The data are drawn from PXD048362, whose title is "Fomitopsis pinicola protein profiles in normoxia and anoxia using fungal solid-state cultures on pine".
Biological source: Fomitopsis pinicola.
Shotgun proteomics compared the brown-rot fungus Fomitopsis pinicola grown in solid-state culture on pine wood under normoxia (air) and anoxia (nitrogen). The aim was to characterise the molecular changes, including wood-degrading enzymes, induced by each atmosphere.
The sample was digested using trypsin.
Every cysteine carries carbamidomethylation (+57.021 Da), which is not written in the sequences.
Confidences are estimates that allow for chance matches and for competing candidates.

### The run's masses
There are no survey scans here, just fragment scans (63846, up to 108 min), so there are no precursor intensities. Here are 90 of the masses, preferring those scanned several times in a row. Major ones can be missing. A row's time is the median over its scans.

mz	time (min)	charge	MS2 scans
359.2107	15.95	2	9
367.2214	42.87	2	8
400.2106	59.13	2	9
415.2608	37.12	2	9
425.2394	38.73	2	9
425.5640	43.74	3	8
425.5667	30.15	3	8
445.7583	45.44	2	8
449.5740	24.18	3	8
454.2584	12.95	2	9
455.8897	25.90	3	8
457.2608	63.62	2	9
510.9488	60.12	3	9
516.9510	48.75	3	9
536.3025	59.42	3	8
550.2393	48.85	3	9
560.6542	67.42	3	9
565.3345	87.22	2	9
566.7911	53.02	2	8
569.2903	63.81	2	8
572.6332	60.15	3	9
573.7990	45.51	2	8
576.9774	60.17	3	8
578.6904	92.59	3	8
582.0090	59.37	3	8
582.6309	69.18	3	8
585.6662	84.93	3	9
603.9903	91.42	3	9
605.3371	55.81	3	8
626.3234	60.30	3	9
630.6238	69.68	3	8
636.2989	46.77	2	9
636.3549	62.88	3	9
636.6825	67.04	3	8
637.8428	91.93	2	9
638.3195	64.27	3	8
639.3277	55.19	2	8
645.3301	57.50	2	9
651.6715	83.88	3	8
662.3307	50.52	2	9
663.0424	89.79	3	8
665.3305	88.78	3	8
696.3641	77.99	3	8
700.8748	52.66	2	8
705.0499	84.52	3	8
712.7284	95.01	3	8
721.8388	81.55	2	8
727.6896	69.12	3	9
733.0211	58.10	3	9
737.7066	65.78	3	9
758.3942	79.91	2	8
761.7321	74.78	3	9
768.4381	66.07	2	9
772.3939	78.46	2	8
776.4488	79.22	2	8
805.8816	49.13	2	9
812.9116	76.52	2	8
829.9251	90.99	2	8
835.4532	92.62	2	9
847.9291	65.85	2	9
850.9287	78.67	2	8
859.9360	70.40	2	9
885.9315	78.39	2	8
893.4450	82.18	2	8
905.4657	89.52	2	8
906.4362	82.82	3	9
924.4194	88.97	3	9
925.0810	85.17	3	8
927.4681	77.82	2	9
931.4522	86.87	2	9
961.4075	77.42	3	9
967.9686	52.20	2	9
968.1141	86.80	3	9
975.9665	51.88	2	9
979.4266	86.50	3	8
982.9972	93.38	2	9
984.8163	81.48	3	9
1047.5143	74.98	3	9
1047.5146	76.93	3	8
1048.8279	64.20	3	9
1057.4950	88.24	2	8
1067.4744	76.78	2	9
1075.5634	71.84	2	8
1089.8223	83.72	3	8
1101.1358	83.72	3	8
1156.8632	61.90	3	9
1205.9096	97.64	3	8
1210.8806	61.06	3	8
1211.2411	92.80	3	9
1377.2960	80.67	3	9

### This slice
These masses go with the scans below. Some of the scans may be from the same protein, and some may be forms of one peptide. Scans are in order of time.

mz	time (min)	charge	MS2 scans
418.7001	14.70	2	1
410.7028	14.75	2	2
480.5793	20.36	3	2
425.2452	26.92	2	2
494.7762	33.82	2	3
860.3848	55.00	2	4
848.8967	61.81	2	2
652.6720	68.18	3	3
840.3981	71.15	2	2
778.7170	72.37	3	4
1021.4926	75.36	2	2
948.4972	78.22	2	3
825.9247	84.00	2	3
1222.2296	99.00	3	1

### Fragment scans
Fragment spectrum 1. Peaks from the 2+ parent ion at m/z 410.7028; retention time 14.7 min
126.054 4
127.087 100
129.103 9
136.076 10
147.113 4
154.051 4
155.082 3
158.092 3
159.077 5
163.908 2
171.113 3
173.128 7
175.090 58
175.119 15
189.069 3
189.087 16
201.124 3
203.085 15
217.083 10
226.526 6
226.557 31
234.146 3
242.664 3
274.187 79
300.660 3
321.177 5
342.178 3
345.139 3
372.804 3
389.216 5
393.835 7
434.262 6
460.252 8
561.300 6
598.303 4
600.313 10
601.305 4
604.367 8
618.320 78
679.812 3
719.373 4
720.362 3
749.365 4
Peak labels: y1 +R at 175.119, y2 +V at 274.187, y3 +D at 389.216, y4 +A at 460.252, y5 +T at 561.300, y6 +G at 618.320, y7 +M at 749.365, b2 +AM at 203.085, y1-NH3 at 158.092, y6-H2O at 600.313, y6-H2O 2+ at 300.660, a2 at 175.090, int GT at 159.077, int MG at 189.069, int GTAD at 345.139
Rank 1: AMGTADVR - high
Protein: 60S ribosomal protein L31 (FOMPIDRAFT_128519, S8DUV8, Fomitopsis schrenkii)

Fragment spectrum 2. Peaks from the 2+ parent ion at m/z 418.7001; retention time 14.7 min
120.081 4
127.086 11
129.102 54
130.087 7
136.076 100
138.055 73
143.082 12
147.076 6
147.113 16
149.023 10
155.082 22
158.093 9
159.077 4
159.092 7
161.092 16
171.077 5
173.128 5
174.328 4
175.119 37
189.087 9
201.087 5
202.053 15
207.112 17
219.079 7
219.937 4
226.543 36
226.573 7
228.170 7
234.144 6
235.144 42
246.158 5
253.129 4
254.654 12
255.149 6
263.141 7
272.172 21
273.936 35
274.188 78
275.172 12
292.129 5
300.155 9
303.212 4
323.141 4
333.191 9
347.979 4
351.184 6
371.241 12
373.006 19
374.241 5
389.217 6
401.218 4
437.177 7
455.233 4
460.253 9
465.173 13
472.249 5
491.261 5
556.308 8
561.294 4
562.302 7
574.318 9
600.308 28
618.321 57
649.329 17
Compared with scan 1, the neutral mass is about 15.99 Da heavier. Shared peaks include scan 1's y1, y2, y3, y4, y5 and y6. Moved by the same mass: scan 1's b2 to 219.079.
Peak labels: y1 +R at 175.119, y2 +V at 274.188, y3 +D at 389.217, y4 +A at 460.253, y5 +T at 561.294, y6 +G at 618.321, b2 +AM[Oxidation] at 219.079, y1-NH3 at 158.093, y6-H2O at 600.308, b2-CH4SO at 155.082
Rank 1: AM[Oxidation]GTADVR - high
Protein: 60S ribosomal protein L31 (FOMPIDRAFT_128519, S8DUV8, Fomitopsis schrenkii)

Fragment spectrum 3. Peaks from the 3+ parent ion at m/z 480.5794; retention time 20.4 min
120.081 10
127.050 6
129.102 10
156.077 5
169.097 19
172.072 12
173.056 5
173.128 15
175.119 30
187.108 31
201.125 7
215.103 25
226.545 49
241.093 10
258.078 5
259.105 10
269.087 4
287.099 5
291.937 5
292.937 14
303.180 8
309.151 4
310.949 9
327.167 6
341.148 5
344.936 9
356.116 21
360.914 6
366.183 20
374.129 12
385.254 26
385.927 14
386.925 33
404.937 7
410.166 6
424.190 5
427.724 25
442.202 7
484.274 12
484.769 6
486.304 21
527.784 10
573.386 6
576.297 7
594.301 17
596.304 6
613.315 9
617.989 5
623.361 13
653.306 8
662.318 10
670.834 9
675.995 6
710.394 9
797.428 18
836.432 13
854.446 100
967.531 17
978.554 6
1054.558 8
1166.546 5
Peak labels: y1 +R at 175.119, y3 +PI at 385.254, y4 +T at 486.304, y5 +H at 623.361, y6 +S at 710.394, y7 +S at 797.428, y8 +G at 854.446, y8 2+ at 427.724, y9 +I at 967.531, y9 2+ at 484.274, y10 +S at 1054.558, y10 2+ at 527.784, y12 2+ +GN at 613.315, y13 2+ +D at 670.834, b2 +VD at 215.103, y5-H2O 2+ at 303.180, y8-H2O at 836.432, y11-NH3 2+ at 576.297, y13-NH3 2+ at 662.318, a2 at 187.108, int GN at 172.072, int DG at 173.056, int SI-CO at 173.128, int SI at 201.125, int GNS-H2O at 241.093, int GNS at 259.105, int DGN at 287.099, int DGNS at 374.129
Rank 1: VDGNSIGSSHTPIR - high
Protein: Arabinanase/levansucrase/invertase (FOMPIDRAFT_160667, S8EER9, Fomitopsis schrenkii)

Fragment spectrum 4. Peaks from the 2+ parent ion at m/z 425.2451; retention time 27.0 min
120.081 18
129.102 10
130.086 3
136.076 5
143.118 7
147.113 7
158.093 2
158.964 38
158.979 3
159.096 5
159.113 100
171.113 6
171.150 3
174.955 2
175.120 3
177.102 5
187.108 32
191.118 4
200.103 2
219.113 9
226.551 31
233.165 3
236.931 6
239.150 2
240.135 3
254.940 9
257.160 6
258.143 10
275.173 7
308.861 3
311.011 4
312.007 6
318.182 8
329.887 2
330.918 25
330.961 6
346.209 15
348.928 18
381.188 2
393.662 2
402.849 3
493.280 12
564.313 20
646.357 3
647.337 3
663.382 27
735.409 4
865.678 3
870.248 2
Peak labels: y1 +K at 147.113, y2 +Q at 275.173, y3 +A at 346.209, y4 +F at 493.280, y5 +A at 564.313, y6 +V at 663.382, b2 +SV at 187.108, y1-H2O at 129.102, y1-NH3 at 130.086, y2-H2O at 257.160, y2-NH3 at 258.143, y6-NH3 at 646.357, a2 at 159.113, int VA-CO at 143.118, int VA at 171.113, int AF-CO at 191.118, int AQ at 200.103, int AF at 219.113, int VAF at 318.182, F immonium at 120.081
Rank 1: SVVAFAQK - high
Protein: 60S ribosomal protein L31 (FOMPIDRAFT_128519, S8DUV8, Fomitopsis schrenkii)

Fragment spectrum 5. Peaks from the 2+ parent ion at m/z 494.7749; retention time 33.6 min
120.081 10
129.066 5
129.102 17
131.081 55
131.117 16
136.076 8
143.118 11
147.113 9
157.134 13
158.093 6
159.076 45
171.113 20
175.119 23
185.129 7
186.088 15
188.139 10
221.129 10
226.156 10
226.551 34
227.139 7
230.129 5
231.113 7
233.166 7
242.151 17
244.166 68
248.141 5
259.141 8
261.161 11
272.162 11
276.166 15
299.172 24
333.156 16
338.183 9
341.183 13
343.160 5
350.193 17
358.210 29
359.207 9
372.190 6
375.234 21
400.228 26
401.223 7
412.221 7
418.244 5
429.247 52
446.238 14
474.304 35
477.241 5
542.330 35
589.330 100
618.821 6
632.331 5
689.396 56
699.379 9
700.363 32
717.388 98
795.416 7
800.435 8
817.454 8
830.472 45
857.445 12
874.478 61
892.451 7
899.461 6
Peak labels: y1 +R at 175.119, y2 +T at 276.166, y3 +V at 375.234, y4 +V at 474.304, y5 +D at 589.330, y6 +Q at 717.388, y7 +L at 830.472, b2 +SA at 159.076, b3 +L at 272.162, y1-NH3 at 158.093, y2-NH3 at 259.141, y3-NH3 at 358.210, y6-H2O at 699.379, y6-NH3 at 700.363, y6-H2O 2+ at 350.193, a2 at 131.081, a3 at 244.166, int AL-CO at 157.134, int AL at 185.129, int LQ at 242.151, int QDV at 343.160
Rank 1: SALQDVVTR - high
Protein: 60S ribosomal protein L31 (FOMPIDRAFT_128519, S8DUV8, Fomitopsis schrenkii)

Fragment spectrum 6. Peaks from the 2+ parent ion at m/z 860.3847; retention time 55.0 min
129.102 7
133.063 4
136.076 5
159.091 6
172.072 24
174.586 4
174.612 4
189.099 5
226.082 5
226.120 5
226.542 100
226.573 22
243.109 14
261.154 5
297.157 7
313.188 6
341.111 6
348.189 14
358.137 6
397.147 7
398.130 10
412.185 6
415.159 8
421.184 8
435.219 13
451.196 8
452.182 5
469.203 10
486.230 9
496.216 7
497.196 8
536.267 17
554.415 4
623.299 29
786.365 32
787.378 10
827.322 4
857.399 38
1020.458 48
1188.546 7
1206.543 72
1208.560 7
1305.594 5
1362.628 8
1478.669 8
Peak labels: y3 +GGK at 261.154, y4 +S at 348.189, y5 +S at 435.219, y6 +T at 536.267, y7 +S at 623.299, y8 +Y at 786.365, y9 +A at 857.399, y10 +Y at 1020.458, y11 +W at 1206.543, y12 +V at 1305.594, y13 +G at 1362.628, b2 +NG at 172.072, b3 +A at 243.109, b4 +D at 358.137, b5 +G at 415.159, y1-H2O at 129.102, y11-H2O at 1188.546, b3-NH3 at 226.082, b4-NH3 at 341.111, b5-H2O at 397.147, b5-NH3 at 398.130, b6-H2O at 496.216, b6-NH3 at 497.196, int WYA at 421.184, Y immonium at 136.076, W immonium at 159.091
Rank 1: NGADGVWYAYSTSSGGK - high
Protein: Arabinanase/levansucrase/invertase (FOMPIDRAFT_160667, S8EER9, Fomitopsis schrenkii)

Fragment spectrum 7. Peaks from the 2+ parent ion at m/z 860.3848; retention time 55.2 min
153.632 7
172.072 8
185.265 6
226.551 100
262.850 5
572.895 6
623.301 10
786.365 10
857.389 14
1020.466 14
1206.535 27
The same precursor as scan 6 and at about the same time. The peaks in common include scan 6's b2, y7, y8, y9, y10 and y11.
Peak labels: y7 at 623.301, y8 +Y at 786.365, y9 +A at 857.389, y10 +Y at 1020.466, y11 +W at 1206.535, b2 +NG at 172.072
Rank 1: NGADGVWYAYSTSSGGK - fairly high
Protein: Arabinanase/levansucrase/invertase (FOMPIDRAFT_160667, S8EER9, Fomitopsis schrenkii)

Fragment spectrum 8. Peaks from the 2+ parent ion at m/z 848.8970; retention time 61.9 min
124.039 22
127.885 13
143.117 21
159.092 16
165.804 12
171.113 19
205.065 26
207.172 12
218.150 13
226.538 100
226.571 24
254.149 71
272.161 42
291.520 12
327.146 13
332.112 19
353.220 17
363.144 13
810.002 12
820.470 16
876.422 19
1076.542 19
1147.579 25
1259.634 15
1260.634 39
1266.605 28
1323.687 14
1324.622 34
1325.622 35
Peak labels: y2 +AK at 218.150, y8 at 876.422, y10 +SI at 1076.542, y11 +A at 1147.579, b2 +GM[Oxidation] at 205.065, b3-CH4SO at 327.146, W immonium at 159.092
Rank 1: GM[Oxidation]WSAASICLDNGVAK selected as M+1 - fairly high
Protein: a variant or close relative of Arabinanase/levansucrase/invertase (FOMPIDRAFT_160667, S8EER9, Fomitopsis schrenkii)

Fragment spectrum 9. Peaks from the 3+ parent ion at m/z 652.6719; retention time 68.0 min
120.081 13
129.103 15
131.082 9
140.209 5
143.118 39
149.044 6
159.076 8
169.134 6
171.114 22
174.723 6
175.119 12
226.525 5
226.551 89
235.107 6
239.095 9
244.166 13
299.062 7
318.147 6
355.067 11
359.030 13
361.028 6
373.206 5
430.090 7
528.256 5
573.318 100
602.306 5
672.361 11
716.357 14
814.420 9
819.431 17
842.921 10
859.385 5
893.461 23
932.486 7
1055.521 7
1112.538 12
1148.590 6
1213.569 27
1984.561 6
Peak labels: y1 +R at 175.119, y5 at 573.318, y10 2+ at 602.306, y12 2+ +ID at 716.357, y14 2+ +PV at 814.420, y15 2+ +G at 842.921, y16 2+ +T at 893.461, b2 +AV at 171.114, a2 at 143.118, a3 at 244.166, int TG-CO at 131.082, int TG at 159.076, F immonium at 120.081
Rank 1: AVTGPVIDRDFPDPGLMR - fairly high
Protein: a variant or close relative of Arabinanase/levansucrase/invertase (FOMPIDRAFT_160667, S8EER9, Fomitopsis schrenkii)

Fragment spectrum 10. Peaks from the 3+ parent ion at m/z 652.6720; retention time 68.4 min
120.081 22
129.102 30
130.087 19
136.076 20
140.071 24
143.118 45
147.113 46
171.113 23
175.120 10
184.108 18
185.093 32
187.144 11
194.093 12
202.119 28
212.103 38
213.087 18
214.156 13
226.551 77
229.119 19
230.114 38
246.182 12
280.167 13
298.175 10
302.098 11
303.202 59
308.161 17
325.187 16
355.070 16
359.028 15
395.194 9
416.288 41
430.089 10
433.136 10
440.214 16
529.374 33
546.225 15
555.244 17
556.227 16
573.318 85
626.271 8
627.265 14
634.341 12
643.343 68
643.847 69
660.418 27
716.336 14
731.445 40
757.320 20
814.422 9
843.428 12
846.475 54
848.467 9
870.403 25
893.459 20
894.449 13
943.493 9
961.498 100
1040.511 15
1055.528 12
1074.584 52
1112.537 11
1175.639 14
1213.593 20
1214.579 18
The same precursor as scan 9 and at about the same time. The peaks in common include that scan's b2, y1, y5, y14 2+ and y16 2+.
Peak labels: y1 +R at 175.120, y5 at 573.318, y14 2+ at 814.422, y16 2+ +TG at 893.459, b2 +AV at 171.113, a2 at 143.118, F immonium at 120.081
Rank 1: AVTGPVIDRDFPDPGLMR - low
Protein: a variant or close relative of Arabinanase/levansucrase/invertase (FOMPIDRAFT_160667, S8EER9, Fomitopsis schrenkii), if the peptide is right
Looks chimeric with: QTIDDAMLLGVK (2+, m/z 652.35): y1 at 147.113, b2 at 230.114, y2 at 246.182, y3 at 303.202, y4 at 416.288, y5 at 529.374, y6 at 660.418, y8 at 846.475, y10 at 1074.584, y11 at 1175.639

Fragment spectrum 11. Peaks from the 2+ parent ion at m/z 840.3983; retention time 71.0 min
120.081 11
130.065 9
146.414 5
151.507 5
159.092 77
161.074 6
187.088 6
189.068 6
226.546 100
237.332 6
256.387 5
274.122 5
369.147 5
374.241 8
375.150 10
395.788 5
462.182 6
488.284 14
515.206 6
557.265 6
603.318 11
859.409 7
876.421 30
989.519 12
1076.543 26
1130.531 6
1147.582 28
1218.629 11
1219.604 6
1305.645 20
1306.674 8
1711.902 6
Peak labels: y4 at 374.241, y5 +N at 488.284, y6 +D at 603.318, y8 +CL at 876.421, y9 +I at 989.519, y10 +S at 1076.543, y11 +A at 1147.582, y12 +A at 1218.629, y13 +S at 1305.645, b2 +GM at 189.068, b3 +W at 375.150, b4 +S at 462.182, y8-NH3 at 859.409, b5-H2O at 515.206, a2 at 161.074, int WS at 274.122, W immonium at 159.092
Rank 1: GMWSAASICLDNGVAK - high
Protein: a variant or close relative of Arabinanase/levansucrase/invertase (FOMPIDRAFT_160667, S8EER9, Fomitopsis schrenkii)

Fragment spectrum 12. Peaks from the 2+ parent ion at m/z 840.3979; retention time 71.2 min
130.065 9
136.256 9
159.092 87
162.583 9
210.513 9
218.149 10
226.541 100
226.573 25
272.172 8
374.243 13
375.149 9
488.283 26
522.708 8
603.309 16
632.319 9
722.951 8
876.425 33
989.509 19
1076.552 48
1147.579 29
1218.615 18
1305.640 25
The same precursor as scan 11 and at about the same time. Recurring here: scan 11's y4, y5, y6, y8, y9, y11, y12 and y13.
Peak labels: y2 +AK at 218.149, y4 +GV at 374.243, y5 +N at 488.283, y6 +D at 603.309, y8 +CL at 876.425, y9 +I at 989.509, y11 +AS at 1147.579, y12 +A at 1218.615, y13 +S at 1305.640, b3 +GMW at 375.149, W immonium at 159.092
Rank 1: GMWSAASICLDNGVAK - high
Protein: a variant or close relative of Arabinanase/levansucrase/invertase (FOMPIDRAFT_160667, S8EER9, Fomitopsis schrenkii)

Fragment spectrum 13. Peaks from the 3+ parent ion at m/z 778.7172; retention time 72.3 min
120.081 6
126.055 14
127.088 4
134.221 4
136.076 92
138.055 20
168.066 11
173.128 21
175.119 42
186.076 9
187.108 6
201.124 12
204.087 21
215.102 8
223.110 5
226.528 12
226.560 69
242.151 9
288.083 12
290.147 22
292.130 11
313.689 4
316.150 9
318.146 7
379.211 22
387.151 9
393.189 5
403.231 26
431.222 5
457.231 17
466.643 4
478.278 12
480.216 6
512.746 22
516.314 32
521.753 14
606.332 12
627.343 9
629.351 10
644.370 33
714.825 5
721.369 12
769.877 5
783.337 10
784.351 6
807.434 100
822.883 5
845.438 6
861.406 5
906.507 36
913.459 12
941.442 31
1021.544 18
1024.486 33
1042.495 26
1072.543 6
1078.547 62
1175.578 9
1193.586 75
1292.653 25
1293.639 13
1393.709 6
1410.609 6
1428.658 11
Peak labels: y1 +R at 175.119, y2 +D at 290.147, y3 +I at 403.231, y4 +L at 516.314, y5 +Q at 644.370, y6 +Y at 807.434, y7 +V at 906.507, y8 +D at 1021.544, y9 +G at 1078.547, y10 +D at 1193.586, y11 +V at 1292.653, y12 +T at 1393.709, b2 +LQ at 242.151, b3 +H at 379.211, b4 +V at 478.278, b6 +GA at 606.332, b7 +D at 721.369, b9 +GY at 941.442, b10 +T at 1042.495, b10 2+ at 521.753, b14 at 1428.658, b14 2+ at 714.825, y5-NH3 at 627.343, y5-H2O 2+ at 313.689, y10-H2O at 1175.578, y13-H2O 2+ at 769.877, b10-H2O at 1024.486, b10-H2O 2+ at 512.746, b14-H2O at 1410.609, a9 at 913.459, int TV-CO at 173.128, int VD-CO at 187.108, int TV at 201.124, int VD at 215.102, int DGD at 288.083, int YQ at 292.130, int TVD at 316.150, int VDGD at 387.151, Y immonium at 136.076
Rank 1: LQHVGADGYTVDGDVYQLIDR - high
Protein: Arabinanase/levansucrase/invertase (FOMPIDRAFT_160667, S8EER9, Fomitopsis schrenkii)

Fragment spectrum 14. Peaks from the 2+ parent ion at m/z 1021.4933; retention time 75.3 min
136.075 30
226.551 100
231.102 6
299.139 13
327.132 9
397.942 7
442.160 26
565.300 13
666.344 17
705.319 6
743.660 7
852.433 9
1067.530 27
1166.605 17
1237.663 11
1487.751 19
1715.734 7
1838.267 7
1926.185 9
Peak labels: y5 at 565.300, y6 +T at 666.344, y8 +SV at 852.433, y10 +SQ at 1067.530, y11 +V at 1166.605, y12 +A at 1237.663, y14 +SY at 1487.751, b2 +YY at 327.132, b3 +D at 442.160, a2 at 299.139, Y immonium at 136.075
Rank 1: YYDISYAVSQSVTGPYTK - high
Protein: Arabinanase/levansucrase/invertase (FOMPIDRAFT_160667, S8EER9, Fomitopsis schrenkii)

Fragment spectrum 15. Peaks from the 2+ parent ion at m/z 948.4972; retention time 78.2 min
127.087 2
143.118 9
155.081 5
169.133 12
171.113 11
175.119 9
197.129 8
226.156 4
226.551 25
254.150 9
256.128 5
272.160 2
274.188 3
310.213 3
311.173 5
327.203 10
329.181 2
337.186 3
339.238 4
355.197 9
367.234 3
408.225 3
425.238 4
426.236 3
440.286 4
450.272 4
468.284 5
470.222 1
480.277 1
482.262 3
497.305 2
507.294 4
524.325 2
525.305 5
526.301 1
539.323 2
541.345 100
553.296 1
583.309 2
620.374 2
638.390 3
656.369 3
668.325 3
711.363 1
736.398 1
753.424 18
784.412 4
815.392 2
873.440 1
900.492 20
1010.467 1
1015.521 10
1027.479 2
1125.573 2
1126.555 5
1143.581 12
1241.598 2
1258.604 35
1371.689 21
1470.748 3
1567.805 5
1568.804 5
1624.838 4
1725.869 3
Peak labels: y1 +R at 175.119, y2 +V at 274.188, y5 +PGL at 541.345, y6 +D at 656.369, y8 +FP at 900.492, y9 +D at 1015.521, y11 +DQ at 1258.604, y12 +I at 1371.689, y13 +V at 1470.748, y14 +P at 1567.805, y14 2+ at 784.412, y15 +G at 1624.838, y16 +T at 1725.869, b2 +AV at 171.113, b3 +T at 272.160, b4 +G at 329.181, b5 +P at 426.236, b6 +V at 525.305, b7 +I at 638.390, b8 +D at 753.424, b11 +QDF at 1143.581, y5-NH3 at 524.325, y7-NH3 at 736.398, y11-NH3 at 1241.598, b3-H2O at 254.150, b4-H2O at 311.173, b5-H2O at 408.225, b6-H2O at 507.294, b7-H2O at 620.374, b11-H2O at 1125.573, b11-NH3 at 1126.555, a2 at 143.118, a6 at 497.305, int GP-CO at 127.087, int GP at 155.081, int PV-CO at 169.133, int PV at 197.129, int TGP at 256.128, int PVI at 310.213, int VTGP at 355.197, int GPVI at 367.234, int PVID at 425.238, int PVIDQ at 553.296, int PVIDQD at 668.325, y14 isotope at 1568.804
Rank 1: AVTGPVIDQDFPDPGLVR - high
Protein: Arabinanase/levansucrase/invertase (FOMPIDRAFT_160667, S8EER9, Fomitopsis schrenkii)

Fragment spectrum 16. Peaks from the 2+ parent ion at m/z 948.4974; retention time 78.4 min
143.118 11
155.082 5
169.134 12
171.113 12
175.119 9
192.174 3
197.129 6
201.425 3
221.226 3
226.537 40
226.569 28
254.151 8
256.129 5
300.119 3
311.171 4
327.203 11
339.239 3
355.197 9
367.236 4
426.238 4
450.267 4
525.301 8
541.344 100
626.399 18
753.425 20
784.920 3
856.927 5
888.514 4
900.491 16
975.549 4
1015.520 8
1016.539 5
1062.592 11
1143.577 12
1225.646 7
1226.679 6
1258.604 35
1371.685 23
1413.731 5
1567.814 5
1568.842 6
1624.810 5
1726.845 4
Same precursor as scan 15 and at about the same time. Shared peaks include scan 15's y1, y5, y8, y9, y11, y12, y14 and y15.
Peak labels: y1 +R at 175.119, y5 at 541.344, y8 +FPD at 900.491, y9 +D at 1015.520, y11 +DQ at 1258.604, y12 +I at 1371.685, y14 +PV at 1567.814, y15 +G at 1624.810, b2 +AV at 171.113, b5 +TGP at 426.238, b6 +V at 525.301, b8 +ID at 753.425, b11 +QDF at 1143.577, b3-H2O at 254.151, b4-H2O at 311.171, a2 at 143.118, int GP at 155.082, int PV-CO at 169.134, int PV at 197.129, int TGP at 256.129, int VTGP at 355.197, int GPVI at 367.236
Rank 1: AVTGPVIDQDFPDPGLVR - high
Protein: Arabinanase/levansucrase/invertase (FOMPIDRAFT_160667, S8EER9, Fomitopsis schrenkii)

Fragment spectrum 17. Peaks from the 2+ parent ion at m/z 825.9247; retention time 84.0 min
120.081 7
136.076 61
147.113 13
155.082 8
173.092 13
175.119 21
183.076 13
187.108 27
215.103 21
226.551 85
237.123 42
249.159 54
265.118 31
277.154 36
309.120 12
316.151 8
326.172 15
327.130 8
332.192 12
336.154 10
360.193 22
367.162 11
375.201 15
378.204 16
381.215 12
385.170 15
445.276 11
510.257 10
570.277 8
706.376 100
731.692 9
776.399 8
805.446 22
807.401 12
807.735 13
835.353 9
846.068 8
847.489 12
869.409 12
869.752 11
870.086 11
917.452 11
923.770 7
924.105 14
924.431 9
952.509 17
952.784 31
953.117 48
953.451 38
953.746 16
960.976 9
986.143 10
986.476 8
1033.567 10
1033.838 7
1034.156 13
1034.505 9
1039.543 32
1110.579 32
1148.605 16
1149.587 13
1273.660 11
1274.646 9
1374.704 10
Peak labels: y1 +K at 147.113, y3 +SF at 381.215, y4 +E at 510.257, y6 +PV at 706.376, y7 +V at 805.446, y8 +F at 952.509, y9 +S at 1039.543, y10 +A at 1110.579, y11 +Y at 1273.660, y12 +T at 1374.704, b2 +LY at 277.154, b3 +T at 378.204, b3-H2O at 360.193, a2 at 249.159, int VES at 316.151, int PVE at 326.172, int TYA at 336.154, F immonium at 120.081, Y immonium at 136.076
Rank 1: LYTYASFVPVESFK - high
Protein: 60S ribosomal protein L31 (FOMPIDRAFT_128519, S8DUV8, Fomitopsis schrenkii)

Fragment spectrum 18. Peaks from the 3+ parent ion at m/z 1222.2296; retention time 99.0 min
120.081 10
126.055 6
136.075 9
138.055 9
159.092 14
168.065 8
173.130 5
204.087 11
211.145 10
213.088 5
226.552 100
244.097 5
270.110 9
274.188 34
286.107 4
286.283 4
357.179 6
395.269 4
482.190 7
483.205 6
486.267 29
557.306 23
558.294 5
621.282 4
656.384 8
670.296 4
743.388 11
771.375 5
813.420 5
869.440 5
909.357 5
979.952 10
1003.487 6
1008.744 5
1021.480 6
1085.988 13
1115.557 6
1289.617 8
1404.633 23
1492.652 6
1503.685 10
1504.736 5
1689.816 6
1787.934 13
Peak labels: y2 +VR at 274.188, y4 +PD at 486.267, y5 +A at 557.306, y6 +W at 743.388, y10 at 1115.557, y12 +SS at 1289.617, y13 +D at 1404.633, y14 +V at 1503.685, y15 +W at 1689.816, y18 2+ +PGD at 979.952, y20 2+ +PD at 1085.988, y28-H2O 2+ at 1504.736, b3-H2O at 286.107, b9-H2O at 1021.480, int LP at 211.145, int PD at 213.088, int DPG at 270.110, int GDAL at 357.179, int PDPGD at 482.190, F immonium at 120.081, W immonium at 159.092
Rank 1: STDFSTWTIVGDALPDPGDWVDSSDSGLWAPDVR - fairly high
Protein: Arabinanase/levansucrase/invertase (FOMPIDRAFT_160667, S8EER9, Fomitopsis schrenkii)

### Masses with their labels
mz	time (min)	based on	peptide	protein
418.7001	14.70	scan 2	AM[Oxidation]GTADVR	60S ribosomal protein L31 (S8DUV8)
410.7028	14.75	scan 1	AMGTADVR	60S ribosomal protein L31 (S8DUV8)
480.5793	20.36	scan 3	VDGNSIGSSHTPIR	Arabinanase/levansucrase/invertase (S8EER9)
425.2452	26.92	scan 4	SVVAFAQK	60S ribosomal protein L31 (S8DUV8)
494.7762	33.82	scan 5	SALQDVVTR	60S ribosomal protein L31 (S8DUV8)
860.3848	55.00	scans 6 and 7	NGADGVWYAYSTSSGGK	Arabinanase/levansucrase/invertase (S8EER9)
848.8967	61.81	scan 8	GM[Oxidation]WSAASICLDNGVAK selected as M+1	a variant or close relative of Arabinanase/levansucrase/invertase (S8EER9)
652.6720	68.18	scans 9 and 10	AVTGPVIDRDFPDPGLMR	a variant or close relative of Arabinanase/levansucrase/invertase (S8EER9)
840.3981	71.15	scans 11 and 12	GMWSAASICLDNGVAK	a variant or close relative of Arabinanase/levansucrase/invertase (S8EER9)
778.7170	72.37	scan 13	LQHVGADGYTVDGDVYQLIDR	Arabinanase/levansucrase/invertase (S8EER9)
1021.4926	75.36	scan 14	YYDISYAVSQSVTGPYTK	Arabinanase/levansucrase/invertase (S8EER9)
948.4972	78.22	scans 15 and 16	AVTGPVIDQDFPDPGLVR	Arabinanase/levansucrase/invertase (S8EER9)
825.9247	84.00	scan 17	LYTYASFVPVESFK	60S ribosomal protein L31 (S8DUV8)
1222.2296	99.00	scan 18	STDFSTWTIVGDALPDPGDWVDSSDSGLWAPDVR	Arabinanase/levansucrase/invertase (S8EER9)

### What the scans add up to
- Scans 1, 2, 4, 5 and 17: 4 peptides of 60S ribosomal protein L31 (FOMPIDRAFT_128519, S8DUV8, Fomitopsis schrenkii). These scans cover residues 17-25, 50-65 and 104-117 of its 127 residues.
- Scans 3, 6, 7, 8, 9, 11, 12, 13, 14, 15, 16 and 18: 8 peptides of Arabinanase/levansucrase/invertase (FOMPIDRAFT_160667, S8EER9, Fomitopsis schrenkii) or of its close relatives. Scan 10 may belong here too.